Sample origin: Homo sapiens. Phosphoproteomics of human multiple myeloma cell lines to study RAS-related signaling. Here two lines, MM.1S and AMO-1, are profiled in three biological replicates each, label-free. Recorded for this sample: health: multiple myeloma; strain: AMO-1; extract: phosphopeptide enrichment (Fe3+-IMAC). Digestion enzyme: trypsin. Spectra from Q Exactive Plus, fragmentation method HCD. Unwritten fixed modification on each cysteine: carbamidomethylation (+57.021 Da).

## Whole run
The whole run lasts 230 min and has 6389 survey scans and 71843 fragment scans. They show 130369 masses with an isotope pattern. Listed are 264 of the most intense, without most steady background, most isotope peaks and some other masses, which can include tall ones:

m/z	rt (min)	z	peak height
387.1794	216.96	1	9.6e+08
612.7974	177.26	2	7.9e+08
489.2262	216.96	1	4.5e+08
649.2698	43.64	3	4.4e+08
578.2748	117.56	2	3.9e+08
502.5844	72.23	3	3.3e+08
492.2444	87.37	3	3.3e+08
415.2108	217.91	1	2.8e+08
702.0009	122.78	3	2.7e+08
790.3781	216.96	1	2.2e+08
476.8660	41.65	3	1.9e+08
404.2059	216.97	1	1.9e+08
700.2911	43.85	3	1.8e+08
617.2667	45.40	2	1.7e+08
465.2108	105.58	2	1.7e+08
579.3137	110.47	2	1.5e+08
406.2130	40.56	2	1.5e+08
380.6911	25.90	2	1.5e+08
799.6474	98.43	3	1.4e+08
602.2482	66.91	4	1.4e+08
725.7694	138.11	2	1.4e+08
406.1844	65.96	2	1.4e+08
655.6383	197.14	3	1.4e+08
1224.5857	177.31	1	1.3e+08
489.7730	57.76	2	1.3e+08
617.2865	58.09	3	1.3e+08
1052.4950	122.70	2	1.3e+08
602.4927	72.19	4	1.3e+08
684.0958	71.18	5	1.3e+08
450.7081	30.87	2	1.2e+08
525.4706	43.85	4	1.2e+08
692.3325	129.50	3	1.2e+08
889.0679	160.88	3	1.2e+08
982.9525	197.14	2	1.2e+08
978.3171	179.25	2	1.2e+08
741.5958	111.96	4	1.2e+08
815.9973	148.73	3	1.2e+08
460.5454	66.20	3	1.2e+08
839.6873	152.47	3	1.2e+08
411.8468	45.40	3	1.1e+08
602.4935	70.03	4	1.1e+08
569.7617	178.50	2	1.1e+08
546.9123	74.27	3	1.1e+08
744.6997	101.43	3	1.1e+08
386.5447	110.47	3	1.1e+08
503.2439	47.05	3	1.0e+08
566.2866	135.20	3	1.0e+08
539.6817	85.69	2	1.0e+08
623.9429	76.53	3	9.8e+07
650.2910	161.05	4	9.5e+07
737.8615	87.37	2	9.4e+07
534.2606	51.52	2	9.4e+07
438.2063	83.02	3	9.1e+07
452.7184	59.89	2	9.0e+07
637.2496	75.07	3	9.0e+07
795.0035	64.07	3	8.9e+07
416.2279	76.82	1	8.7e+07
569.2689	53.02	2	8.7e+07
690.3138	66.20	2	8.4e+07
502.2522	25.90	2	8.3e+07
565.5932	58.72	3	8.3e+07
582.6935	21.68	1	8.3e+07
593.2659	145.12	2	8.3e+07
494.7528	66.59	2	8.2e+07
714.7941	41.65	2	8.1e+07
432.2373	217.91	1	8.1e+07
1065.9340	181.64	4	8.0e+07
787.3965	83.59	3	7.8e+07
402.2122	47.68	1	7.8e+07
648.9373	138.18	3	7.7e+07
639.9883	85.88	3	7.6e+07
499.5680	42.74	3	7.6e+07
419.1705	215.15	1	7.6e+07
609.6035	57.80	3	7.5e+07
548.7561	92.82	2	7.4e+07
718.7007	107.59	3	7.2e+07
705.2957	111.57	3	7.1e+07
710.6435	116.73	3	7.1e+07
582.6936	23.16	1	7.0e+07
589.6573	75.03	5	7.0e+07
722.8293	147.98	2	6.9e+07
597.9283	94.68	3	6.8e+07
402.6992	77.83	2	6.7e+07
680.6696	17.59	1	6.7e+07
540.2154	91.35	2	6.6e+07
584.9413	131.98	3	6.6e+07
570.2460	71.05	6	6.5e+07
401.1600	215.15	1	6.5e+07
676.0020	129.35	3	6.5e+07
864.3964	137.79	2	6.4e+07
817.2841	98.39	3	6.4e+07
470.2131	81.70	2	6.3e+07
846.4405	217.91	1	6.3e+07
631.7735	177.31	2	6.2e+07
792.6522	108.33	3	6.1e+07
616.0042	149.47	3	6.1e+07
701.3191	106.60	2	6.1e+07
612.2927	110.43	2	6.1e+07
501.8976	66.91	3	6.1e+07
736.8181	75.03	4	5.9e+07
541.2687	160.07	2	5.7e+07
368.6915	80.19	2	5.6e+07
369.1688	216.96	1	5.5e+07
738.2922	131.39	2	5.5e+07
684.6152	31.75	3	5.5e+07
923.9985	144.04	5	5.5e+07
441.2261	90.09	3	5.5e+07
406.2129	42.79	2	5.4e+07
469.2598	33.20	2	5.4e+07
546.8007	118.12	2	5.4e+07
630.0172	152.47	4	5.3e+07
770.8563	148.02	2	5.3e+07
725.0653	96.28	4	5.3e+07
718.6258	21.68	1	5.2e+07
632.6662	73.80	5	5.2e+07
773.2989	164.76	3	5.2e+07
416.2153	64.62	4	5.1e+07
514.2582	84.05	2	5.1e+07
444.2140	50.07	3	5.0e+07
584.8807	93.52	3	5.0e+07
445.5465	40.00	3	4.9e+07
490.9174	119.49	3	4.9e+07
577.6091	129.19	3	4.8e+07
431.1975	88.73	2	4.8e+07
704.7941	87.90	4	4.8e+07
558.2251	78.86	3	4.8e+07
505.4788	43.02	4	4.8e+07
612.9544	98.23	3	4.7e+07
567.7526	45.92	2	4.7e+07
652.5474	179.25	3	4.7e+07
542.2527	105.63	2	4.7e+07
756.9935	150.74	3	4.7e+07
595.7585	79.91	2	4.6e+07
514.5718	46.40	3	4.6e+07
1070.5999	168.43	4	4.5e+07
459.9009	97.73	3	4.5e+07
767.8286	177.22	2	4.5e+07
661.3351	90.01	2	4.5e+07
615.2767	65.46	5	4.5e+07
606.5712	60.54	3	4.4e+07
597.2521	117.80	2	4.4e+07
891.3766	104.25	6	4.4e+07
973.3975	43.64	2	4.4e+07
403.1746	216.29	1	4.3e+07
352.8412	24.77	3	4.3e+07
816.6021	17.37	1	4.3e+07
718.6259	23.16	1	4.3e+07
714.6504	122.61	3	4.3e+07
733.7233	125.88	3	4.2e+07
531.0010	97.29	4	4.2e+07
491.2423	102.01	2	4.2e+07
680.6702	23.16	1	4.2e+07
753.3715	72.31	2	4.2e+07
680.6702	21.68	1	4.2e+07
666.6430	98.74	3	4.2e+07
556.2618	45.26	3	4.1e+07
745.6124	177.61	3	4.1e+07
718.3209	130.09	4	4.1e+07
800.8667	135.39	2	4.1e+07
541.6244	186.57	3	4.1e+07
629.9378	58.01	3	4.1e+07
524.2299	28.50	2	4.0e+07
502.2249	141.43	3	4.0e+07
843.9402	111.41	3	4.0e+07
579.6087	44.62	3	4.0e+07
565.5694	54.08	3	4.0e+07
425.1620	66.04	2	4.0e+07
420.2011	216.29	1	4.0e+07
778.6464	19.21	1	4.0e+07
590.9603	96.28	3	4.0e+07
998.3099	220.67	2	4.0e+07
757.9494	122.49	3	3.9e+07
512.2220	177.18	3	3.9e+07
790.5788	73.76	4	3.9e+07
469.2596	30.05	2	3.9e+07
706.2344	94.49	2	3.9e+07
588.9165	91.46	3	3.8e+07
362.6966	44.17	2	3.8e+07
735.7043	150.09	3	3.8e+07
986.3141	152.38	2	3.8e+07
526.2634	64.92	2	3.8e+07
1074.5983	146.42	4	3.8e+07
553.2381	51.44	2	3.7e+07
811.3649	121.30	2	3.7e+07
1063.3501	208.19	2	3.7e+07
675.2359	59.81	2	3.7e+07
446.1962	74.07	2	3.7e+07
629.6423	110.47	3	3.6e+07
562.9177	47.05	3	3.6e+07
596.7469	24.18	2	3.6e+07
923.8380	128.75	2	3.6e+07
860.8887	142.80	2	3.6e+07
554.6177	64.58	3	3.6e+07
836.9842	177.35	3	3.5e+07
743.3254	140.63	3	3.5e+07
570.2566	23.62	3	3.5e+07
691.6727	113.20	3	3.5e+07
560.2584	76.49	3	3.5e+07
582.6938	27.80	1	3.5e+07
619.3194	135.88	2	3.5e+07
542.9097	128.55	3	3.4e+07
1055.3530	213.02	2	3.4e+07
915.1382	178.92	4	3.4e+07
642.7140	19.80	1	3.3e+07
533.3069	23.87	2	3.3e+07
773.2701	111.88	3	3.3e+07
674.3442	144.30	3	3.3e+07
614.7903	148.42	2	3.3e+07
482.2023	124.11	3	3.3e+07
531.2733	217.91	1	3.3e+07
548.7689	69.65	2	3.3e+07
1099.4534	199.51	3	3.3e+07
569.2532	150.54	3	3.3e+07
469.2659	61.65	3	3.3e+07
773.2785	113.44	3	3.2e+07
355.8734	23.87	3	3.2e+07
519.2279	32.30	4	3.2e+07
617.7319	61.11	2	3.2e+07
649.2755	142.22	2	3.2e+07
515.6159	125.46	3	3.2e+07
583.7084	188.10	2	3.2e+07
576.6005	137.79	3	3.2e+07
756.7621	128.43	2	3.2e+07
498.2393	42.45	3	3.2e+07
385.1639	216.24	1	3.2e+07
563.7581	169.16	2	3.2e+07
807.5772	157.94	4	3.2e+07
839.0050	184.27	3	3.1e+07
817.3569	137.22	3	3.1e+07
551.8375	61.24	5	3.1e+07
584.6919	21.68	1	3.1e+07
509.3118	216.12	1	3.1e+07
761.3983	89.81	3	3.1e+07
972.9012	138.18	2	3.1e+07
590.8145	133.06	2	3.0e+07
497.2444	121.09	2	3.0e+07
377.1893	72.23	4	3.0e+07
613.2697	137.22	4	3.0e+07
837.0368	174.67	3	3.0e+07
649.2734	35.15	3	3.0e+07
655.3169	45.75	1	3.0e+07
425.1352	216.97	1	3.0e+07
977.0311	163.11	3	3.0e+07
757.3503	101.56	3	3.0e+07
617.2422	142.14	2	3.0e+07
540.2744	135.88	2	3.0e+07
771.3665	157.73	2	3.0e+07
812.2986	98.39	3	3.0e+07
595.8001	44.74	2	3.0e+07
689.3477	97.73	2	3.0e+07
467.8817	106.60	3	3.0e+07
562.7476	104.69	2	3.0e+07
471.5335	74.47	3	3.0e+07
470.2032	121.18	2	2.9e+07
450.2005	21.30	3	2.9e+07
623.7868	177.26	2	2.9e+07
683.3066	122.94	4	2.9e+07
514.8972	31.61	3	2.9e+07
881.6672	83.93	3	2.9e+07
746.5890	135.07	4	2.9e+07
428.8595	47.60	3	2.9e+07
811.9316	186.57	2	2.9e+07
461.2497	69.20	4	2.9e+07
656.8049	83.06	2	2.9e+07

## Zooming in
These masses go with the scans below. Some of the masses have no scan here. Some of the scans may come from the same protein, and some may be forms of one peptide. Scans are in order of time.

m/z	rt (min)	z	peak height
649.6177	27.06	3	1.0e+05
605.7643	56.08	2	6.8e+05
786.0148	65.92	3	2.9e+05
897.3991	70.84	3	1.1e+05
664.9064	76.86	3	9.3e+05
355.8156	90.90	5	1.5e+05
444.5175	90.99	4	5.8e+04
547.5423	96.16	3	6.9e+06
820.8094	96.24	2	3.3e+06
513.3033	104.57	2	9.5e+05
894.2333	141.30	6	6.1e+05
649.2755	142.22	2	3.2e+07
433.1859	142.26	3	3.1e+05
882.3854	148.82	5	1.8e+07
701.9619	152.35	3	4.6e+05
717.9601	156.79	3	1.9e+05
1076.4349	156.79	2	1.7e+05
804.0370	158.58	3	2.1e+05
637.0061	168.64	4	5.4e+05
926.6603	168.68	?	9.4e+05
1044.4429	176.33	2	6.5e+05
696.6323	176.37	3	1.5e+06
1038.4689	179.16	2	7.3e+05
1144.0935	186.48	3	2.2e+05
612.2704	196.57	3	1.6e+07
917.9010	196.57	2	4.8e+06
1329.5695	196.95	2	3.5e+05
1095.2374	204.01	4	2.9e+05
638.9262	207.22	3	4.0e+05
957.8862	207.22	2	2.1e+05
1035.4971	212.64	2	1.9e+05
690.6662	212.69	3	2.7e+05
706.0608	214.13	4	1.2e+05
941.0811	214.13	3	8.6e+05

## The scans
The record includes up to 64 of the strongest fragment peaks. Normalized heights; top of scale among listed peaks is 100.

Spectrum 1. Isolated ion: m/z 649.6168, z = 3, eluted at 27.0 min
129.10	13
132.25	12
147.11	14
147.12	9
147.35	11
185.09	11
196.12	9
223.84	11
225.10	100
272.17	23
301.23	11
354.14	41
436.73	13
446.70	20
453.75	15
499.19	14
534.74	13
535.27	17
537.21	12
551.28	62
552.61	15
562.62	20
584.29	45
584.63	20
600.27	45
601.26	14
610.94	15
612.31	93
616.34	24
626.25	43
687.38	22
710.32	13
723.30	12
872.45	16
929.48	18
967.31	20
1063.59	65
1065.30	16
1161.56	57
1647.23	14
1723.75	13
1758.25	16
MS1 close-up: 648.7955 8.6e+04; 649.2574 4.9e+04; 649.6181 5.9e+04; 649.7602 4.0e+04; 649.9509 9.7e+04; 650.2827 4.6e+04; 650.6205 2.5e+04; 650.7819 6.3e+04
Labelled peaks: 272.17 (y2) | 616.34 (y5) | 687.38 (y6) | 872.45 (y8) | 436.73 (y8²⁺) | 929.48 (y9) | 225.10 (b2) | 354.14 (b3) | 626.25 (b6) | 723.30 (b7) | 535.27 (y11-H3PO4²⁺) | 612.31 (y13-H3PO4²⁺) | 537.21 (b5-H2O)
Top hit: SHESNAPGS[+79.9663]AGGQASEKPR - very high
From: Mitotic deacetylase-associated SANT domain protein (MIDEAS, Q6PJG2)

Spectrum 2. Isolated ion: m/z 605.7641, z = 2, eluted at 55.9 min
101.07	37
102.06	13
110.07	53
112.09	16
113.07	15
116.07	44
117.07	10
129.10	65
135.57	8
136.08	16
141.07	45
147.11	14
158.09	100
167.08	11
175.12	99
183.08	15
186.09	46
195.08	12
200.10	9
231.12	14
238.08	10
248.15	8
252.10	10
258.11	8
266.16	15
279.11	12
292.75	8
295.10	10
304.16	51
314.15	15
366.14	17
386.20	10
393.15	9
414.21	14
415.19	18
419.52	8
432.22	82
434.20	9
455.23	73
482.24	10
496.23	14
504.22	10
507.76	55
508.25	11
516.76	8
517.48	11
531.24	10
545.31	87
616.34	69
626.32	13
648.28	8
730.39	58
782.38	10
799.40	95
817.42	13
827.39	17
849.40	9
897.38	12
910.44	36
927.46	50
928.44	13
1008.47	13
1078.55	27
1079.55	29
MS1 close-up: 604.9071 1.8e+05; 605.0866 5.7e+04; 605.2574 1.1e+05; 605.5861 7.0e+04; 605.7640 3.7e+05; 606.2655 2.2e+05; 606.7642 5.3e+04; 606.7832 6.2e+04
Labelled peaks: 175.12 (y1) | 304.16 (y2) | 432.22 (y3) | 545.31 (y4) | 616.34 (y5) | 730.39 (y6) | 897.38 (y7) | 186.09 (b2) | 314.15 (b3) | 414.21 (y3-H2O) | 415.19 (y3-NH3) | 799.40 (y7-H3PO4) | 927.46 (y8-H3PO4) | 504.22 (y8-H2O²⁺) | 158.09 (a2) | 200.10 (AQ internal) | 258.11 (QE internal) | 101.07 (imm. Q) | 102.06 (imm. E) | 112.09 (imm. R-NH3)
Top hit: NAQS[+79.9663]NALQER - very high
From: Cation-independent mannose-6-phosphate receptor (IGF2R, P11717)

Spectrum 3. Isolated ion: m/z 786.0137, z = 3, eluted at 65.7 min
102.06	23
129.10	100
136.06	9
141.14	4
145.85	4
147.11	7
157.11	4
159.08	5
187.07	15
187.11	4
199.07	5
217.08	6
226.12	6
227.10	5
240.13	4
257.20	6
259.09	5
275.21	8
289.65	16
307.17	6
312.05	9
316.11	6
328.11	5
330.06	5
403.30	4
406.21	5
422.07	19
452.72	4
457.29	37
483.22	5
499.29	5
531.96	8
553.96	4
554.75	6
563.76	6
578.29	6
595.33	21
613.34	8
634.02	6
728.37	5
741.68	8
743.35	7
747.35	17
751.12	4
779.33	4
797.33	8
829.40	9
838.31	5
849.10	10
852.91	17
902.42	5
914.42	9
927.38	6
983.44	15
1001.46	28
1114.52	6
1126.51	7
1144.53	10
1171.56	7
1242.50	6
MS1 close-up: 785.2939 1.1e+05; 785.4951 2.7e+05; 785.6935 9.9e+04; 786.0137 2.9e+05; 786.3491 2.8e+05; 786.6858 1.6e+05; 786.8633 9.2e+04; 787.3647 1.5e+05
Labelled peaks: 147.11 (y1) | 457.29 (y4) | 927.38 (y8) | 1242.50 (y11) | 499.29 (b5) | 743.35 (b7) | 914.42 (b9) | 1001.46 (b10) | 1114.52 (b11) | 1171.56 (b12) | 129.10 (y1-H2O) | 613.34 (y6-H3PO4) | 307.17 (y6-H3PO4²⁺) | 728.37 (y7-H3PO4) | 1144.53 (y11-H3PO4) | 983.44 (b10-H2O) | 316.11 (GEE internal) | 102.06 (imm. E)
Top hit: KAVAEEDNGSIGEETDSS[+79.9663]PGRK - high; or KAVAEEDNGSIGEETDS[+79.9663]SPGRK - very low
From: Stromal interaction molecule 1 (STIM1, Q13586)

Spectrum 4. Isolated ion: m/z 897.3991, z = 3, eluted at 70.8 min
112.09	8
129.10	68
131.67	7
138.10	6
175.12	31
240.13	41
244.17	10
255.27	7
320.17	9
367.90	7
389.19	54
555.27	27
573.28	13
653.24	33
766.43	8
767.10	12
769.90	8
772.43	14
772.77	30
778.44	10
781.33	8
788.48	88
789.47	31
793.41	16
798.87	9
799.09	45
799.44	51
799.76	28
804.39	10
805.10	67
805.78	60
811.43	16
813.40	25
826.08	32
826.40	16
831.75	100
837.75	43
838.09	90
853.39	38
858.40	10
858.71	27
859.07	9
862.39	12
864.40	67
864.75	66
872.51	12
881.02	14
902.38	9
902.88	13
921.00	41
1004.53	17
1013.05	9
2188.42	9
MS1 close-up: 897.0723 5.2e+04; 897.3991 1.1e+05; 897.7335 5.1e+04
Labelled peaks: -
Top hit: not identified

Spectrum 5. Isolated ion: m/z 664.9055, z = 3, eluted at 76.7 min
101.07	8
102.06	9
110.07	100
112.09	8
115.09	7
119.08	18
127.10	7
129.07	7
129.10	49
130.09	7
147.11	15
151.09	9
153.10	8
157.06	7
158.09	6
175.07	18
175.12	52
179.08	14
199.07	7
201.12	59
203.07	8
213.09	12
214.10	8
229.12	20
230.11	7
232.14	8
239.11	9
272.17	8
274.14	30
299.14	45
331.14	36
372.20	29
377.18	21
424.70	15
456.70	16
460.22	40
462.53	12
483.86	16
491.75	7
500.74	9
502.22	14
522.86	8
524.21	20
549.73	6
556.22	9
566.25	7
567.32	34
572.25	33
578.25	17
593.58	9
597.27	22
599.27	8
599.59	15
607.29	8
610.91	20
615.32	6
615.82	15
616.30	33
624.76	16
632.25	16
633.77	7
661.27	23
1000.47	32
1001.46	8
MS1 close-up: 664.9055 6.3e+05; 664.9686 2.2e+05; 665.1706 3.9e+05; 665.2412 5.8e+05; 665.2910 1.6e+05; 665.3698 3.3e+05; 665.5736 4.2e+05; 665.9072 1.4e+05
Labelled peaks: 175.12 (y1) | 377.18 (y3) | 524.21 (y4) | 661.27 (y5) | 331.14 (y5²⁺) | 229.12 (b2) | 158.09 (y1-NH3) | 460.22 (y4-CH4SO) | 597.27 (y5-CH4SO) | 299.14 (y5-CH4SO²⁺) | 201.12 (a2) | 632.25 (parent-H3PO4³⁺) | 102.06 (imm. E) | 110.07 (imm. H) | 112.09 (imm. R-NH3)
Top hit: DLTHSDSES[+79.9663]S[+79.9663]LHM[+15.9949]SDR - very low; or DLTHS[+79.9663]DSES[+79.9663]SLHM[+15.9949]SDR - very low; or DLTHSDS[+79.9663]ES[+79.9663]SLHM[+15.9949]SDR - very low; or DLTHS[+79.9663]DS[+79.9663]ESSLHM[+15.9949]SDR - very low
From: Stromal interaction molecule 1 (STIM1, Q13586), if the peptide is right

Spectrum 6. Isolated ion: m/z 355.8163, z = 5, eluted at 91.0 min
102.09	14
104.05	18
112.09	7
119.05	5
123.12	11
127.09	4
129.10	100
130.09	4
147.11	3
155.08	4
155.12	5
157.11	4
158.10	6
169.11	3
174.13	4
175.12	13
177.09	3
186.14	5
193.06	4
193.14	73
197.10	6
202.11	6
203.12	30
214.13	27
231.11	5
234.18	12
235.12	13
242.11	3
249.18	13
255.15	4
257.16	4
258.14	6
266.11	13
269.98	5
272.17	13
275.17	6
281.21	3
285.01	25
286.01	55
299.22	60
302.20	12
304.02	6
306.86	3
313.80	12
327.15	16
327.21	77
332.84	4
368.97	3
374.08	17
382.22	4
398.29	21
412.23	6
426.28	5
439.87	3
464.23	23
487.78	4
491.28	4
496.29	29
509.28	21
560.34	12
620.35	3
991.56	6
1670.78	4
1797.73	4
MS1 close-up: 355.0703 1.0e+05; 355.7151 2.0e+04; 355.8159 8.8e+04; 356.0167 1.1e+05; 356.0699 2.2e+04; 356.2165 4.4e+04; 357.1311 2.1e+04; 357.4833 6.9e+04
Labelled peaks: 147.11 (y1) | 275.17 (y2) | 412.23 (y3) | 509.28 (y4) | 255.15 (y4²⁺) | 991.56 (y9) | 496.29 (y9²⁺) | 560.34 (y10²⁺) | 214.13 (b2) | 327.21 (b3) | 426.28 (b4) | 129.10 (y1-H2O) | 130.09 (y1-NH3) | 257.16 (y2-H2O) | 258.14 (y2-NH3) | 620.35 (y5-NH3) | 197.10 (b2-NH3) | 186.14 (a2) | 299.22 (a3) | 398.29 (a4) | 242.11 (PGS internal) | 104.05 (imm. M) | 112.09 (imm. R-NH3)
Top hit: RGLVMVKPGSIKPHQK - very high
From: Elongation factor Tu, mitochondrial (TUFM, P49411)

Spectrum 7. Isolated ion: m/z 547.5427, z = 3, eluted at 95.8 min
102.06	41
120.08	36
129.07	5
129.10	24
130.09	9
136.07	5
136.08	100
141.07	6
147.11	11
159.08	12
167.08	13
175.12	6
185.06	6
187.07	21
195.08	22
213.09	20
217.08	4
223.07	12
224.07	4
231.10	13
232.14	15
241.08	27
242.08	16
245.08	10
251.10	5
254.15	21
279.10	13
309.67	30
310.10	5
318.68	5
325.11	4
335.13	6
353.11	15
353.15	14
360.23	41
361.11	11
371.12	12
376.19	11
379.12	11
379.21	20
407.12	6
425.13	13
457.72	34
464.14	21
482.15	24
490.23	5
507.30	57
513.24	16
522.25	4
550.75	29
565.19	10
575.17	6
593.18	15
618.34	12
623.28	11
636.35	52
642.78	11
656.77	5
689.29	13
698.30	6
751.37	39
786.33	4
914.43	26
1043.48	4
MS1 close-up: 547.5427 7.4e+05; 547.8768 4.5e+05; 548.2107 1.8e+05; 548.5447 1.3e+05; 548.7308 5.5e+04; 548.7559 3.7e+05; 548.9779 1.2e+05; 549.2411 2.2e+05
Labelled peaks: 147.11 (y1) | 360.23 (y3) | 507.30 (y4) | 254.15 (y4²⁺) | 636.35 (y5) | 318.68 (y5²⁺) | 751.37 (y6) | 376.19 (y6²⁺) | 914.43 (y7) | 457.72 (y7²⁺) | 1043.48 (y8) | 522.25 (y8²⁺) | 550.75 (y9²⁺) | 129.10 (y1-H2O) | 130.09 (y1-NH3) | 618.34 (y5-H2O) | 309.67 (y5-H2O²⁺) | 513.24 (y8-H2O²⁺) | 642.78 (y11-H3PO4²⁺) | 241.08 (b2-H2O) | 102.06 (a1) | 231.10 (a2) | 159.08 (GE-CO internal) | 187.07 (GE internal) | 217.08 (DE-CO internal) | 245.08 (DE internal) | 251.10 (YD-CO internal) | 279.10 (YD internal) | 120.08 (imm. F) | 136.08 (imm. Y)
Top hit: EES[+79.9663]DGEYDEFGRK - very high
From: Zinc finger Ran-binding domain-containing protein 2 (ZRANB2, O95218)

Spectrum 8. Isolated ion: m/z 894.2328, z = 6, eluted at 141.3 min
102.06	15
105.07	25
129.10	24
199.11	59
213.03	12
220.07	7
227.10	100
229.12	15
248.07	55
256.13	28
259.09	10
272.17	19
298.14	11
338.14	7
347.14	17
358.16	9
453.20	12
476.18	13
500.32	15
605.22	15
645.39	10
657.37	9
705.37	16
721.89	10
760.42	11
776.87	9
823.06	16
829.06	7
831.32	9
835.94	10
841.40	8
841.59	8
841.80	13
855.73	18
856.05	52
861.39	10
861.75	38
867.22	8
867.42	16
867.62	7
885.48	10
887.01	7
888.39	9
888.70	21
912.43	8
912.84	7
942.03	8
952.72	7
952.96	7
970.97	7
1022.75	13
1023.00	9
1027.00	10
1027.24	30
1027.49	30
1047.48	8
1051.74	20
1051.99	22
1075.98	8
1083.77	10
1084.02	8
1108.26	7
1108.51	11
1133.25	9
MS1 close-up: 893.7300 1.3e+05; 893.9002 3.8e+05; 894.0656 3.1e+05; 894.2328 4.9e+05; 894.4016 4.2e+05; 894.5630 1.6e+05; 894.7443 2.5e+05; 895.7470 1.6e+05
Labelled peaks: -
Top hit: no reliable match

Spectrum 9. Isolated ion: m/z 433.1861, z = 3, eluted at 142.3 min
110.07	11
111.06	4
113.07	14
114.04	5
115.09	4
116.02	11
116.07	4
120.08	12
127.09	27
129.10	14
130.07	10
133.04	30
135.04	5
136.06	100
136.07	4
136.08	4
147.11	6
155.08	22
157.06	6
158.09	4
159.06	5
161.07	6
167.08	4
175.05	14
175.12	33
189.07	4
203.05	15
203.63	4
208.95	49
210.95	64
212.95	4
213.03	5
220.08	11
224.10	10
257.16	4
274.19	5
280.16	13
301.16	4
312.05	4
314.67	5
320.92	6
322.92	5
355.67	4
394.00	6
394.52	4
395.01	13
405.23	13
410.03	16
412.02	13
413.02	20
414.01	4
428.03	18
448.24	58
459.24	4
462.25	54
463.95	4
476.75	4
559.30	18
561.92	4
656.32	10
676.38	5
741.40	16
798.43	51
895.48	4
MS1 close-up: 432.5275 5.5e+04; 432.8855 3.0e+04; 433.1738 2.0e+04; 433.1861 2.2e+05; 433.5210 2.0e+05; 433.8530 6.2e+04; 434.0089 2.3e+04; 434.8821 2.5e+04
Labelled peaks: 175.12 (y1) | 274.19 (y2) | 405.23 (y3) | 462.25 (y4) | 559.30 (y5) | 280.16 (y5²⁺) | 158.09 (y1-NH3) | 257.16 (y2-NH3) | 314.67 (y6-H3PO4²⁺) | 741.40 (y7-H3PO4) | 798.43 (y8-H3PO4) | 895.48 (y9-H3PO4) | 448.24 (y9-H3PO4²⁺) | 476.75 (y10-H3PO4²⁺) | 133.04 (a1) | 220.08 (a2)
Top hit: CSGPGLS[+79.9663]PGMVR - very high
From: Filamin-A (FLNA, P21333)

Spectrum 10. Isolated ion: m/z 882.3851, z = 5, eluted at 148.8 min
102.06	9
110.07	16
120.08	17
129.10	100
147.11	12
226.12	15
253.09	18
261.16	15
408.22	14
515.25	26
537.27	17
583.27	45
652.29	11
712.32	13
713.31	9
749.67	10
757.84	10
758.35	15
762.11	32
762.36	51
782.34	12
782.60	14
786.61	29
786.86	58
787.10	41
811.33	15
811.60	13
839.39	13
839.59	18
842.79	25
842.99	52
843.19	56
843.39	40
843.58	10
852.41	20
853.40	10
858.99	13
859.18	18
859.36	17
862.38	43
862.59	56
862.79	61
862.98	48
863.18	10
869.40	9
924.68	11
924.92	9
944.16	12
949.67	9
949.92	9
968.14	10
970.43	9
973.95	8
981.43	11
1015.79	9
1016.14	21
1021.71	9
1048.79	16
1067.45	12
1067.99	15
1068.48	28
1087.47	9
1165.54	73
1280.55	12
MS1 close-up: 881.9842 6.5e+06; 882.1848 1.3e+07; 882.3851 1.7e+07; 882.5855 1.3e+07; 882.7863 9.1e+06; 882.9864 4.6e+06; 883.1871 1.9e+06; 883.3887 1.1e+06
Labelled peaks: -
Top hit: none found

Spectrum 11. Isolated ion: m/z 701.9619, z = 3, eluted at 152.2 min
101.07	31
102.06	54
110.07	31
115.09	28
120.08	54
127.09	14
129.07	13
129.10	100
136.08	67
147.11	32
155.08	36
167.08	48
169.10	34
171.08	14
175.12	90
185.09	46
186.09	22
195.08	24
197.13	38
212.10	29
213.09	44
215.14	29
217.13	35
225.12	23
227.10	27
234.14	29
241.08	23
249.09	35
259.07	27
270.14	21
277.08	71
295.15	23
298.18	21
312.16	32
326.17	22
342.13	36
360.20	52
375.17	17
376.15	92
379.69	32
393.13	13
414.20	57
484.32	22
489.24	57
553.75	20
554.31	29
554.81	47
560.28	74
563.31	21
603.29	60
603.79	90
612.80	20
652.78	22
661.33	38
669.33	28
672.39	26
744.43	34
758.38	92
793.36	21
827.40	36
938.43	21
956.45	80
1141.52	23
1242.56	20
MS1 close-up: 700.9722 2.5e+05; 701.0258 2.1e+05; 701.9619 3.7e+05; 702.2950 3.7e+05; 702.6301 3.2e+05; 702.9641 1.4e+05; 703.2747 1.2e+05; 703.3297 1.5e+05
Labelled peaks: 175.12 (y1) | 360.20 (y3) | 489.24 (y4) | 560.28 (y5) | 661.33 (y6) | 758.38 (y7) | 379.69 (y7²⁺) | 277.08 (b2) | 376.15 (b3) | 827.40 (y8-H3PO4) | 414.20 (y8-H3PO4²⁺) | 956.45 (y9-H3PO4) | 1141.52 (y11-H3PO4) | 1242.56 (y12-H3PO4) | 213.09 (b2-CH4SO) | 259.07 (b2-H2O) | 312.16 (b3-CH4SO) | 249.09 (a2) | 270.14 (PTA internal) | 101.07 (imm. Q) | 102.06 (imm. E) | 120.08 (imm. F)
Top hit: M[+15.9949]EVGPFSTGQES[+79.9663]PTAENAR - very high
From: Ribosomal biogenesis protein LAS1L (LAS1L, Q9Y4W2)

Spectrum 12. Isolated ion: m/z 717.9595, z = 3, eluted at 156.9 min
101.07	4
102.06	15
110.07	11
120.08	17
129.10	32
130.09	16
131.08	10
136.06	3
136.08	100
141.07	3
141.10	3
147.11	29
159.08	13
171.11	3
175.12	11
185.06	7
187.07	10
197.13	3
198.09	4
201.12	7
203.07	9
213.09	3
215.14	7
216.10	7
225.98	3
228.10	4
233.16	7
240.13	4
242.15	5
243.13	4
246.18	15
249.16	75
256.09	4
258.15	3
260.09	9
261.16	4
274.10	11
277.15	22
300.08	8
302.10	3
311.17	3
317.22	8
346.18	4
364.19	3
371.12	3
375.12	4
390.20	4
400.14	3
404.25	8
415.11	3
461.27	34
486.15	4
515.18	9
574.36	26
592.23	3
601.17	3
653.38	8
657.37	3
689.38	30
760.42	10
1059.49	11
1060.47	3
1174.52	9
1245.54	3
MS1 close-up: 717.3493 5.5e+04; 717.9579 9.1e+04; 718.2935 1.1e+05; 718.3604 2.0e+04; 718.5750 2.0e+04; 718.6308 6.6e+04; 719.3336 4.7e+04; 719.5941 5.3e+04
Labelled peaks: 147.11 (y1) | 246.18 (y2) | 317.22 (y3) | 404.25 (y4) | 461.27 (y5) | 574.36 (y6) | 689.38 (y7) | 760.42 (y8) | 277.15 (b2) | 364.19 (b3) | 129.10 (y1-H2O) | 130.09 (y1-NH3) | 1059.49 (y11-H3PO4) | 1174.52 (y12-H3PO4) | 346.18 (b3-H2O) | 249.16 (a2) | 131.08 (SA-CO internal) | 141.07 (SA-H2O internal) | 159.08 (SA internal) | 171.11 (LG internal) | 185.06 (DS-H2O internal) | 187.07 (AD internal) | 198.09 (GSA-H2O internal) | 201.12 (LS internal) | 203.07 (DS internal) | 216.10 (GSA internal) | 256.09 (SAD-H2O internal) | 260.09 (DSG internal) | 274.10 (SAD internal) | 302.10 (DAD internal) | 375.12 (DSGD internal) | 136.08 (imm. Y)
Top hit: YLSADSGDADDS[+79.9663]DADLGSAVK - high; or YLSADS[+79.9663]GDADDSDADLGSAVK - very low
From: Transcription termination factor 1 (TTF1, Q15361)

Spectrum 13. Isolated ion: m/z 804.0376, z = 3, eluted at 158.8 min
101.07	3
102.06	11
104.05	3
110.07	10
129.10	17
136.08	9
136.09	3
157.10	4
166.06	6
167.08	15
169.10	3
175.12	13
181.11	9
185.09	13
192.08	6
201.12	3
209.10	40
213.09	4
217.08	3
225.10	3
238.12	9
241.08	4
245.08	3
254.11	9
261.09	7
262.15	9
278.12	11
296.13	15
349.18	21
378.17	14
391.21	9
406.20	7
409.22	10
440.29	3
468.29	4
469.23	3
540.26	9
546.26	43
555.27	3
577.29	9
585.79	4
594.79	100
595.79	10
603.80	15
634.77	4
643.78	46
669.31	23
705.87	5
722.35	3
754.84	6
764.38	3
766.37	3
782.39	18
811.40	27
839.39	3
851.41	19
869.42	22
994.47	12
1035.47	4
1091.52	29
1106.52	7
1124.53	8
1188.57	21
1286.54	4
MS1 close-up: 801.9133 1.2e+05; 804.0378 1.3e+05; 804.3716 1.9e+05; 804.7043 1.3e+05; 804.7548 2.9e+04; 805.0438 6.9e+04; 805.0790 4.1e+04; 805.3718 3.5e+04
Labelled peaks: 175.12 (y1) | 262.15 (y2) | 349.18 (y3) | 577.29 (y5) | 811.40 (y7) | 406.20 (y7²⁺) | 1286.54 (y12) | 643.78 (y12²⁺) | 209.10 (b2) | 296.13 (b3) | 409.22 (b4) | 540.26 (b5) | 669.31 (b6) | 782.39 (b7) | 869.42 (b8) | 1124.53 (b11) | 469.23 (y9-H3PO4²⁺) | 994.47 (y10-H3PO4) | 1091.52 (y11-H3PO4) | 546.26 (y11-H3PO4²⁺) | 1188.57 (y12-H3PO4) | 594.79 (y12-H3PO4²⁺) | 634.77 (y12-H2O²⁺) | 722.35 (y15-H3PO4²⁺) | 278.12 (b3-H2O) | 391.21 (b4-H2O) | 764.38 (b7-H2O) | 851.41 (b8-H2O) | 1106.52 (b11-H2O) | 181.11 (a2) | 157.10 (SP-CO internal) | 167.08 (SP-H2O internal) | 169.10 (AP internal) | 185.09 (SP internal) | 201.12 (SL internal) | 225.10 (HS internal) | 261.09 (ME internal) | 102.06 (imm. E) | 104.05 (imm. M) | 110.07 (imm. H)
Top hit: AHSLMELSPSAPPGGS[+79.9663]PHLDSSR - very high
From: Stromal interaction molecule 1 (STIM1, Q13586)

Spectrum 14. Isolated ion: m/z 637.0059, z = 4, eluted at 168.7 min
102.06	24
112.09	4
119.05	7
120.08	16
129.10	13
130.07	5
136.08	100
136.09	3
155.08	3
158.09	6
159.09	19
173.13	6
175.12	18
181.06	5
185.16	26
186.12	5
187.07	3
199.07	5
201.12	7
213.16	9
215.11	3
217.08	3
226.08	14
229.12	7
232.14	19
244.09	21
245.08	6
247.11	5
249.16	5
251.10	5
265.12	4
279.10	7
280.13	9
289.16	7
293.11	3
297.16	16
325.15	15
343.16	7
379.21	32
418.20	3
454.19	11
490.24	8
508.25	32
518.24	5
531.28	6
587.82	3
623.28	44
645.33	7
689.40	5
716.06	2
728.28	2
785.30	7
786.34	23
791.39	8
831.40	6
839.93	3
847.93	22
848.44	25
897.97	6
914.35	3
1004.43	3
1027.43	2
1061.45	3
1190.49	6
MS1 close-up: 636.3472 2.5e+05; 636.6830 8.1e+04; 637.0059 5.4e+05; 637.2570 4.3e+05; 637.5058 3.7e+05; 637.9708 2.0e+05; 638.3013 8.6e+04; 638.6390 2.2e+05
Labelled peaks: 175.12 (y1) | 232.14 (y2) | 379.21 (y3) | 508.25 (y4) | 623.28 (y5) | 786.34 (y6) | 244.09 (b2) | 343.16 (b3) | 158.09 (y1-NH3) | 215.11 (y2-NH3) | 490.24 (y4-H2O) | 226.08 (b2-H2O) | 325.15 (b3-H2O) | 454.19 (b4-H2O) | 102.06 (a1) | 187.07 (GE internal) | 201.12 (VE-CO internal) | 217.08 (DE-CO internal) | 229.12 (VE internal) | 245.08 (DE internal) | 251.10 (YD-CO internal) | 265.12 (EY-CO internal) | 279.10 (YD internal) | 293.11 (EY internal) | 112.09 (imm. R-NH3) | 120.08 (imm. F) | 136.08 (imm. Y)
Top hit: ENVEYIEREES[+79.9663]DGEYDEFGR - moderate; or ENVEY[+79.9663]IEREESDGEYDEFGR - very low
From: Zinc finger Ran-binding domain-containing protein 2 (ZRANB2, O95218)

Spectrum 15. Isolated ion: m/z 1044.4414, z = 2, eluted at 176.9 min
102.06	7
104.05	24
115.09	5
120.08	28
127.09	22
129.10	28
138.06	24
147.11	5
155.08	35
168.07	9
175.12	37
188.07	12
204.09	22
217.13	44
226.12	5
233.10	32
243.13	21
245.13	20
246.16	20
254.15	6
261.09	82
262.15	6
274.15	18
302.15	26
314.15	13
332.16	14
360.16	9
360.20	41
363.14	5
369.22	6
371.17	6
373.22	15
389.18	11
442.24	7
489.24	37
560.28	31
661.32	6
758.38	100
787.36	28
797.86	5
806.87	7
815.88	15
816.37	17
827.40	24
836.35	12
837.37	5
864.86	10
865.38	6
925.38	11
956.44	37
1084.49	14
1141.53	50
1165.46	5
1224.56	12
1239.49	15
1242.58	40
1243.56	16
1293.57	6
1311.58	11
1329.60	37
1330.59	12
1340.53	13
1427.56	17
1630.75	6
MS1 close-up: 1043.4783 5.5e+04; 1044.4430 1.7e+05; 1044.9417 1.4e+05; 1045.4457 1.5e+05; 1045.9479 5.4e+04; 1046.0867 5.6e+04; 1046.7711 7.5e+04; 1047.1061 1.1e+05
Compared with scan 11, this peptide measures about 16.00 Da lighter. Shared peaks include that scan's y1, y3, y4, y5 and y7. Shifted by that mass: scan 11's b2 to 261.09, b3 to 360.16.
Labelled peaks: 175.12 (y1) | 246.16 (y2) | 360.20 (y3) | 489.24 (y4) | 560.28 (y5) | 758.38 (y7) | 925.38 (y8) | 1239.49 (y11) | 836.35 (y15²⁺) | 864.86 (y16²⁺) | 261.09 (b2) | 360.16 (b3) | 1427.56 (b13) | 827.40 (y8-H3PO4) | 956.44 (y9-H3PO4) | 1084.49 (y10-H3PO4) | 1165.46 (y10-NH3) | 1141.53 (y11-H3PO4) | 1242.58 (y12-H3PO4) | 787.36 (y15-H3PO4²⁺) | 1630.75 (y16-H3PO4) | 815.88 (y16-H3PO4²⁺) | 233.10 (a2) | 332.16 (a3) | 127.09 (GP-CO internal) | 155.08 (GP internal) | 217.13 (PF-CO internal) | 245.13 (PF internal) | 254.15 (VGP internal) | 302.15 (GPF internal) | 389.18 (GPFS internal) | 102.06 (imm. E) | 104.05 (imm. M) | 120.08 (imm. F)
Top hit: MEVGPFSTGQES[+79.9663]PTAENAR - very high
From: Ribosomal biogenesis protein LAS1L (LAS1L, Q9Y4W2)

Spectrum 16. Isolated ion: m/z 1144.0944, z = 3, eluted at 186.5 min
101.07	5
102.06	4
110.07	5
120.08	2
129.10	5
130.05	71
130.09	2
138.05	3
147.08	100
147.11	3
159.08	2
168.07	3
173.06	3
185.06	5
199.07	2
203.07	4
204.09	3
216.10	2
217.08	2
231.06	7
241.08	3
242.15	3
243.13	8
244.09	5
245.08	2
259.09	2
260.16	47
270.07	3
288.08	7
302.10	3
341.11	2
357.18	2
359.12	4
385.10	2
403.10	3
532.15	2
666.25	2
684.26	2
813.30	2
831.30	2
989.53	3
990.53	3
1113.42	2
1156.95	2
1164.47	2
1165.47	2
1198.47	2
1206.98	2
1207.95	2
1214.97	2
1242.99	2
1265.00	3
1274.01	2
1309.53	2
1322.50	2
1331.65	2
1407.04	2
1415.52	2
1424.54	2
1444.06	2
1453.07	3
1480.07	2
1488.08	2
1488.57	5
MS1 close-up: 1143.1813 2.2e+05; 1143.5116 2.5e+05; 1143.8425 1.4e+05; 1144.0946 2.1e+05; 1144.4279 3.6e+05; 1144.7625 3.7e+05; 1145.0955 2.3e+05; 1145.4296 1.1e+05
Labelled peaks: 147.08 (y1) | 260.16 (y2) | 231.06 (b2) | 288.08 (b3) | 532.15 (b5) | 831.30 (b8) | 130.05 (y1-NH3) | 242.15 (y2-H2O) | 243.13 (y2-NH3) | 270.07 (b3-H2O) | 385.10 (b4-H2O) | 813.30 (b8-H2O) | 1164.47 (b11-H2O) | 1156.95 (b20-H3PO4²⁺) | 1322.50 (b23-H3PO4²⁺) | 1415.52 (b25-H3PO4²⁺) | 203.07 (a2) | 173.06 (DG internal) | 199.07 (DT-H2O internal) | 216.10 (QD-CO internal) | 217.08 (DT internal) | 241.08 (EE-H2O internal) | 244.09 (QD internal) | 245.08 (DE internal) | 259.09 (EE internal) | 302.10 (GDE internal) | 357.18 (DGAL internal) | 359.12 (ADDG internal) | 101.07 (imm. Q) | 102.06 (imm. E) | 110.07 (imm. H) | 1165.47 (b11-H2O 13C)
Top hit: DDGDEEGLLTHS[+79.9663]EEELEHS[+79.9663]QDTDADDGALQ - very low; or DDGDEEGLLT[+79.9663]HSEEELEHS[+79.9663]QDTDADDGALQ - very low; or DDGDEEGLLT[+79.9663]HS[+79.9663]EEELEHSQDTDADDGALQ - very low; or DDGDEEGLLTHS[+79.9663]EEELEHSQDT[+79.9663]DADDGALQ - very low
From: RNA-binding protein Raly (RALY, Q9UKM9), if the peptide is right

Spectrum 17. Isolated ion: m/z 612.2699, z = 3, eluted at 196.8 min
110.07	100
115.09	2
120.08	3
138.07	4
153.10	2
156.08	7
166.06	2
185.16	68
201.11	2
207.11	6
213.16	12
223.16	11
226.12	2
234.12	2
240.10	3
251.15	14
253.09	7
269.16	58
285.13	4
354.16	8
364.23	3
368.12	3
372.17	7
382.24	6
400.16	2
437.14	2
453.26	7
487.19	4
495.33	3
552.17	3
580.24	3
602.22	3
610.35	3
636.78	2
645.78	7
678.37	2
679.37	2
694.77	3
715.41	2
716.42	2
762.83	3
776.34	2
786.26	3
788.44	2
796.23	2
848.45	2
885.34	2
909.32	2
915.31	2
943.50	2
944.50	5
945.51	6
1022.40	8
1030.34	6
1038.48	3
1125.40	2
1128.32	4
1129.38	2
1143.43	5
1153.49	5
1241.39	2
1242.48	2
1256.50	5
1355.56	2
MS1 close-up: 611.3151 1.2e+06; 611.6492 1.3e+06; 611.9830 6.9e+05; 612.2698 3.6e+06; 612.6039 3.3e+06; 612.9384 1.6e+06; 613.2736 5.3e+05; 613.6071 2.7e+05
Labelled peaks: 269.16 (y2) | 382.24 (y3) | 495.33 (y4) | 610.35 (y5) | 694.77 (y11²⁺) | 213.16 (b2) | 251.15 (y2-H2O) | 364.23 (y3-H2O) | 1038.48 (y9-H3PO4) | 1153.49 (y10-H3PO4) | 645.78 (y11-H3PO4²⁺) | 762.83 (y13-H3PO4²⁺) | 1242.48 (b11-H3PO4) | 1355.56 (b12-H3PO4) | 185.16 (a2) | 253.09 (HD internal) | 285.13 (FH internal) | 354.16 (SFH-H2O internal) | 368.12 (HDD internal) | 372.17 (SFH internal) | 400.16 (FHD internal) | 487.19 (SFHD internal) | 110.07 (imm. H) | 120.08 (imm. F)
Top hit: LVSFHDDS[+79.9663]DEDLLHI - very high
From: Cation-independent mannose-6-phosphate receptor (IGF2R, P11717)

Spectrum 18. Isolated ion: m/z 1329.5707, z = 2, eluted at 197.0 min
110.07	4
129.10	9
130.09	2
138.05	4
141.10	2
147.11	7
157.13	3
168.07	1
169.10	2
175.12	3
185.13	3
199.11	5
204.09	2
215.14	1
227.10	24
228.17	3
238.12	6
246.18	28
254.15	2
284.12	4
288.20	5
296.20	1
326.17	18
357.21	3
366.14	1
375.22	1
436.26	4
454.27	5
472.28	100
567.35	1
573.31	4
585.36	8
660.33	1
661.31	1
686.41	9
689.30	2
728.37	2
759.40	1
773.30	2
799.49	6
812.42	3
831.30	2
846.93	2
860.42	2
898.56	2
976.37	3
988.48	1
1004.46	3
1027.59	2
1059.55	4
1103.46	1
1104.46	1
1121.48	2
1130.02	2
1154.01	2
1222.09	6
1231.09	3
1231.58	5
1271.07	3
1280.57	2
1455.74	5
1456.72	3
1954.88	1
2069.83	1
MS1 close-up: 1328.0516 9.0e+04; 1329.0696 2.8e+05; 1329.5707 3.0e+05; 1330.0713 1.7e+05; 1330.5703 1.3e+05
Labelled peaks: 147.11 (y1) | 246.18 (y2) | 375.22 (y3) | 472.28 (y4) | 585.36 (y5) | 686.41 (y6) | 799.49 (y7) | 898.56 (y8) | 185.13 (b2) | 689.30 (b6) | 976.37 (b9) | 129.10 (y1-H2O) | 130.09 (y1-NH3) | 228.17 (y2-H2O) | 357.21 (y3-H2O) | 567.35 (y5-H2O) | 1004.46 (y18-H3PO4²⁺) | 254.15 (b3-H3PO4) | 454.27 (b5-H3PO4) | 1121.48 (b11-H3PO4) | 831.30 (b15-H3PO4²⁺) | 157.13 (a2) | 661.31 (a6) | 199.11 (PE-CO internal) | 215.14 (LT internal) | 227.10 (PE internal) | 326.17 (PEV internal) | 110.07 (imm. H)
Top hit: ALS[+79.9663]SLHGDDQDS[+79.9663]EDEVLTIPEVK picked at isotope +1 - moderate; or ALSS[+79.9663]LHGDDQDS[+79.9663]EDEVLTIPEVK picked at isotope +1 - very low
From: Cation-independent mannose-6-phosphate receptor (IGF2R, P11717)

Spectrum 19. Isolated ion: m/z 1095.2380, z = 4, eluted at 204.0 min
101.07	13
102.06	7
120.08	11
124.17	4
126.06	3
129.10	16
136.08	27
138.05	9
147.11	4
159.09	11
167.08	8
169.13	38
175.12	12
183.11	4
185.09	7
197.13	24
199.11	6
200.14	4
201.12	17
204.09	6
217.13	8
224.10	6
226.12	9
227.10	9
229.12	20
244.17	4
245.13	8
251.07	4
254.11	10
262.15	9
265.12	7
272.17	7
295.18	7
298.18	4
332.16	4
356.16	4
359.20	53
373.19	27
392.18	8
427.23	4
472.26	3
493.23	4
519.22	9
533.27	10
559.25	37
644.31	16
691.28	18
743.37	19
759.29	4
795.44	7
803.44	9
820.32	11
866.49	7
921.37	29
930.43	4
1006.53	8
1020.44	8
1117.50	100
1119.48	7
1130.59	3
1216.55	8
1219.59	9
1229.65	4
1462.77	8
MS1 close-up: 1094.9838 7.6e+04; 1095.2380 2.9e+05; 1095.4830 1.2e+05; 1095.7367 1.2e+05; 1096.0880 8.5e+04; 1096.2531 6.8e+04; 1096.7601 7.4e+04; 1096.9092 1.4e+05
Labelled peaks: 175.12 (y1) | 262.15 (y2) | 359.20 (y3) | 691.28 (y6) | 820.32 (y7) | 921.37 (y8) | 1020.44 (y9) | 1117.50 (y10) | 559.25 (y10²⁺) | 1216.55 (y11) | 930.43 (y17²⁺) | 229.12 (b2) | 392.18 (b3) | 493.23 (b4) | 245.13 (y2-NH3) | 201.12 (a2) | 167.08 (PS-H2O internal) | 169.13 (PV-CO internal) | 185.09 (PS internal) | 197.13 (PV internal) | 199.11 (TP internal) | 265.12 (YT internal) | 298.18 (PVT internal) | 332.16 (SPF internal) | 373.19 (PFQ internal) | 472.26 (PFQV internal) | 101.07 (imm. Q) | 102.06 (imm. E) | 120.08 (imm. F) | 136.08 (imm. Y)
Top hit: VEYTPYEEGLHSVDVTYDGS[+79.9663]PVPSSPFQVPVTEGCDPSR picked at isotope +1 - low; or VEYTPYEEGLHS[+79.9663]VDVTYDGSPVPSSPFQVPVTEGCDPSR picked at isotope +1 - very low; or VEYTPY[+79.9663]EEGLHSVDVTYDGSPVPSSPFQVPVTEGCDPSR picked at isotope +1 - very low; or VEYTPYEEGLHSVDVTYDGSPVPSS[+79.9663]PFQVPVTEGCDPSR picked at isotope +1 - very low
From: Filamin-A (FLNA, P21333), if the peptide is right

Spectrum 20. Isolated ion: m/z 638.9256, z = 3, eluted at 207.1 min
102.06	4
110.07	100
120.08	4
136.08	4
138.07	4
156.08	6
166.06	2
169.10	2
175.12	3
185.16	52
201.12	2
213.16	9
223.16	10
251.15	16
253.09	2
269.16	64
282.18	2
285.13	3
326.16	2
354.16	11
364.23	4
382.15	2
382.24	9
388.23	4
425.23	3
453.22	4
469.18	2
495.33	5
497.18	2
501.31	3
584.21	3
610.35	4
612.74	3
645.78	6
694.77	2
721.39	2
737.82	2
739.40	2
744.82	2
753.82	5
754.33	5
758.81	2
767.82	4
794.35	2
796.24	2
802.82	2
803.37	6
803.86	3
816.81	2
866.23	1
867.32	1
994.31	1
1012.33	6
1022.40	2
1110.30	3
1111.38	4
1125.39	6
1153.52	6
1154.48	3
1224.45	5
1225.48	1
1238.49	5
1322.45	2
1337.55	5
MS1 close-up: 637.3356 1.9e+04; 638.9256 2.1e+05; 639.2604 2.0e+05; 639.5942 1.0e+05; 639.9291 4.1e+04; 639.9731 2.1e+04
Relative to scan 17, this peptide measures about 79.97 Da heavier. Shared peaks include scan 17's b2, y2, y3, y4, y5 and y11²⁺.
Labelled peaks: 269.16 (y2) | 382.24 (y3) | 495.33 (y4) | 610.35 (y5) | 739.40 (y6) | 694.77 (y11²⁺) | 213.16 (b2) | 251.15 (y2-H2O) | 364.23 (y3-H2O) | 721.39 (y6-H2O) | 645.78 (y11-H3PO4²⁺) | 802.82 (y13-H3PO4²⁺) | 282.18 (b3-H3PO4) | 1322.45 (b11-H3PO4) | 185.16 (a2) | 253.09 (HD internal) | 285.13 (FH internal) | 102.06 (imm. E) | 110.07 (imm. H) | 120.08 (imm. F)
Top hit: LVS[+79.9663]FHDDS[+79.9663]DEDLLHI - very high
From: Cation-independent mannose-6-phosphate receptor (IGF2R, P11717)

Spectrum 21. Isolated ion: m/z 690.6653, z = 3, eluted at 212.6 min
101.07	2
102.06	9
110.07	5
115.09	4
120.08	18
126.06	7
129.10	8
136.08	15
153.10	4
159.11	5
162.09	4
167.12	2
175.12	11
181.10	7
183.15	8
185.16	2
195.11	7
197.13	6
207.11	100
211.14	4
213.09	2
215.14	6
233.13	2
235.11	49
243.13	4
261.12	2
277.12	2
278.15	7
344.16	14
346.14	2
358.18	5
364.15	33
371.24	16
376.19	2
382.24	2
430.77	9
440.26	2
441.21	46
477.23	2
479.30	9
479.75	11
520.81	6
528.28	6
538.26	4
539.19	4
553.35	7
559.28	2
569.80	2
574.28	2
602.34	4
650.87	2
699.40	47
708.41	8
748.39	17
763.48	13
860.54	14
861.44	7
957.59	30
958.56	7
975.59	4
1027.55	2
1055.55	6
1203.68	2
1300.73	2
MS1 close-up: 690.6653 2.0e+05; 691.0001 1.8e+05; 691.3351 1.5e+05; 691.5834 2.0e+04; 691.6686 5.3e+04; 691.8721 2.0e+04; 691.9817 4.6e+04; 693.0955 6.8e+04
Labelled peaks: 175.12 (y1) | 371.24 (y3) | 479.75 (y8²⁺) | 1055.55 (y9) | 528.28 (y9²⁺) | 235.11 (b2) | 364.15 (b3) | 477.23 (b4) | 574.28 (b5) | 440.26 (y4-H3PO4) | 553.35 (y5-H3PO4) | 763.48 (y7-H3PO4) | 382.24 (y7-H3PO4²⁺) | 860.54 (y8-H3PO4) | 430.77 (y8-H3PO4²⁺) | 957.59 (y9-H3PO4) | 479.30 (y9-H3PO4²⁺) | 569.80 (y10-H3PO4²⁺) | 748.39 (y13-H3PO4²⁺) | 346.14 (b3-H2O) | 207.11 (a2) | 167.12 (PP-CO internal) | 183.15 (LP-CO internal) | 195.11 (PP internal) | 197.13 (PV internal) | 211.14 (LP internal) | 215.14 (EL-CO internal) | 233.13 (PY-CO internal) | 243.13 (EL internal) | 261.12 (PY internal) | 277.12 (FE internal) | 358.18 (PPY internal) | 539.19 (PPYT[+79.9663] internal) | 102.06 (imm. E) | 120.08 (imm. F) | 136.08 (imm. Y)
Top hit: SFELPPYT[+79.9663]PPPILS[+79.9663]PVR - very high
From: Mitotic deacetylase-associated SANT domain protein (MIDEAS, Q6PJG2)

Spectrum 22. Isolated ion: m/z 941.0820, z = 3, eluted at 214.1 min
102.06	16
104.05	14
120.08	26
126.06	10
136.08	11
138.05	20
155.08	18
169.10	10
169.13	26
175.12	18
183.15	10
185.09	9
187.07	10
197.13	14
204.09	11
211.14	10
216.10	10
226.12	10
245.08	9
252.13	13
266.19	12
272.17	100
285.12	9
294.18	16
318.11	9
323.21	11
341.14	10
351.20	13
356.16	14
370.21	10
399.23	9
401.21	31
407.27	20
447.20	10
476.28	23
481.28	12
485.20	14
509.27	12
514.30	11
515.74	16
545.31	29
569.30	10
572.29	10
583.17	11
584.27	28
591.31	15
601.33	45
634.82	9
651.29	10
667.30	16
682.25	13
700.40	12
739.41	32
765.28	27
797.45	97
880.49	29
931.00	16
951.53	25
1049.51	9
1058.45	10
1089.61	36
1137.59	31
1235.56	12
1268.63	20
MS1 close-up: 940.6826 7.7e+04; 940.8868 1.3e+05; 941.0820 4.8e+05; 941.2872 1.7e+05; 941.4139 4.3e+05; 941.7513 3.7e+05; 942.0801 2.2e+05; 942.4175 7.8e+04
Labelled peaks: 175.12 (y1) | 272.17 (y2) | 401.21 (y3) | 514.30 (y4) | 601.33 (y5) | 700.40 (y6) | 797.45 (y7) | 399.23 (y7²⁺) | 1049.51 (y9) | 1235.56 (y11) | 216.10 (b2) | 583.17 (b5) | 682.25 (b6) | 880.49 (y8-H3PO4) | 951.53 (y9-H3PO4) | 1137.59 (y11-H3PO4) | 569.30 (y11-H3PO4²⁺) | 1268.63 (y12-H3PO4) | 634.82 (y12-H3PO4²⁺) | 931.00 (y18-H3PO4²⁺) | 285.12 (b3-H3PO4) | 356.16 (b4-H3PO4) | 485.20 (b5-H3PO4) | 584.27 (b6-H3PO4) | 765.28 (b7-H3PO4) | 1058.45 (b10-H3PO4) | 169.13 (PV-CO internal) | 187.07 (GE internal) | 197.13 (PV internal) | 294.18 (PPV internal) | 318.11 (MGE internal) | 407.27 (PPVL internal) | 102.06 (imm. E) | 104.05 (imm. M)
Top hit: TNS[+79.9663]AEVT[+79.9663]PPVLSVMGEAT[+79.9663]PVSIEPR - high; or TNS[+79.9663]AEVTPPVLS[+79.9663]VMGEAT[+79.9663]PVSIEPR - very low; or T[+79.9663]NSAEVT[+79.9663]PPVLSVMGEAT[+79.9663]PVSIEPR - very low
From: Mitotic deacetylase-associated SANT domain protein (MIDEAS, Q6PJG2)

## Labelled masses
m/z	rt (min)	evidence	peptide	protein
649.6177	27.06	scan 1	SHESNAPGS[+79.9663]AGGQASEKPR	MIDEAS
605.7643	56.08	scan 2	NAQS[+79.9663]NALQER	IGF2R
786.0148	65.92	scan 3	KAVAEEDNGSIGEETDSS[+79.9663]PGRK (site uncertain)	STIM1
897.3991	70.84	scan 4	no label	-
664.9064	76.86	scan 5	DLTHSDSES[+79.9663]S[+79.9663]LHM[+15.9949]SDR (only a guess)	STIM1, if the peptide is right
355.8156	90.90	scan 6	RGLVMVKPGSIKPHQK	TUFM
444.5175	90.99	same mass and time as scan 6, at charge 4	RGLVMVKPGSIKPHQK	TUFM
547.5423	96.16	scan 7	EES[+79.9663]DGEYDEFGRK	ZRANB2
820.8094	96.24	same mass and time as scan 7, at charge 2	EES[+79.9663]DGEYDEFGRK	ZRANB2
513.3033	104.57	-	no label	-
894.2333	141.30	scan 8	no label	-
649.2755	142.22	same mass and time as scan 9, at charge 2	CSGPGLS[+79.9663]PGMVR	FLNA
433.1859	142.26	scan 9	CSGPGLS[+79.9663]PGMVR	FLNA
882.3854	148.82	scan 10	no label	-
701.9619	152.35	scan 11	M[+15.9949]EVGPFSTGQES[+79.9663]PTAENAR	LAS1L
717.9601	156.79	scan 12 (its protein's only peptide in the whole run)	YLSADSGDADDS[+79.9663]DADLGSAVK (site uncertain)	TTF1 (rests on one peptide)
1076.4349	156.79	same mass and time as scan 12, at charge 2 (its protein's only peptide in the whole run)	YLSADSGDADDS[+79.9663]DADLGSAVK (site uncertain)	TTF1 (rests on one peptide)
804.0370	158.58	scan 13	AHSLMELSPSAPPGGS[+79.9663]PHLDSSR	STIM1
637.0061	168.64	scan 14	ENVEYIEREES[+79.9663]DGEYDEFGR (site uncertain)	ZRANB2
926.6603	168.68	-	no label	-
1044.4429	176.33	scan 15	MEVGPFSTGQES[+79.9663]PTAENAR	LAS1L
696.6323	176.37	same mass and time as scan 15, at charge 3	MEVGPFSTGQES[+79.9663]PTAENAR	LAS1L
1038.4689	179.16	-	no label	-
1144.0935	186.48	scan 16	DDGDEEGLLTHS[+79.9663]EEELEHS[+79.9663]QDTDADDGALQ (only a guess)	RALY, if the peptide is right
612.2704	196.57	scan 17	LVSFHDDS[+79.9663]DEDLLHI	IGF2R
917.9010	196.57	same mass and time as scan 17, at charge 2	LVSFHDDS[+79.9663]DEDLLHI	IGF2R
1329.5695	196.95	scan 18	ALS[+79.9663]SLHGDDQDS[+79.9663]EDEVLTIPEVK picked at isotope +1 (site uncertain)	IGF2R
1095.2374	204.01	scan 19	VEYTPYEEGLHSVDVTYDGS[+79.9663]PVPSSPFQVPVTEGCDPSR picked at isotope +1 (only a guess)	FLNA, if the peptide is right
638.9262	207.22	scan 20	LVS[+79.9663]FHDDS[+79.9663]DEDLLHI	IGF2R
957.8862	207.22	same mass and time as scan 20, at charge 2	LVS[+79.9663]FHDDS[+79.9663]DEDLLHI	IGF2R
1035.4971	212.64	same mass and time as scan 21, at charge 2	SFELPPYT[+79.9663]PPPILS[+79.9663]PVR	MIDEAS
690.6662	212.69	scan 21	SFELPPYT[+79.9663]PPPILS[+79.9663]PVR	MIDEAS
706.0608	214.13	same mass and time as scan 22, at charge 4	TNS[+79.9663]AEVT[+79.9663]PPVLSVMGEAT[+79.9663]PVSIEPR (site uncertain)	MIDEAS
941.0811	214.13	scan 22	TNS[+79.9663]AEVT[+79.9663]PPVLSVMGEAT[+79.9663]PVSIEPR (site uncertain)	MIDEAS

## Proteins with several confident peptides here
- Scans 1, 21 and 22: 3 peptides of Mitotic deacetylase-associated SANT domain protein (MIDEAS, Q6PJG2). These scans cover residues 648-664, 698-722 and 988-1006 of its 1045 residues.
- Scans 2, 17, 18 and 20: 3 peptides of Cation-independent mannose-6-phosphate receptor (IGF2R, P11717). These scans cover residues 2398-2420, 2437-2446 and 2477-2491 of its 2491 residues.
- Scans 3 and 13: 2 peptides of Stromal interaction molecule 1 (STIM1, Q13586). These scans cover residues 593-615 and 651-672 of its 685 residues. Scan 5 may belong here too.
- Scans 7 and 14: 2 peptides of Zinc finger Ran-binding domain-containing protein 2 (ZRANB2, O95218). These scans cover residues 110-130 of its 330 residues.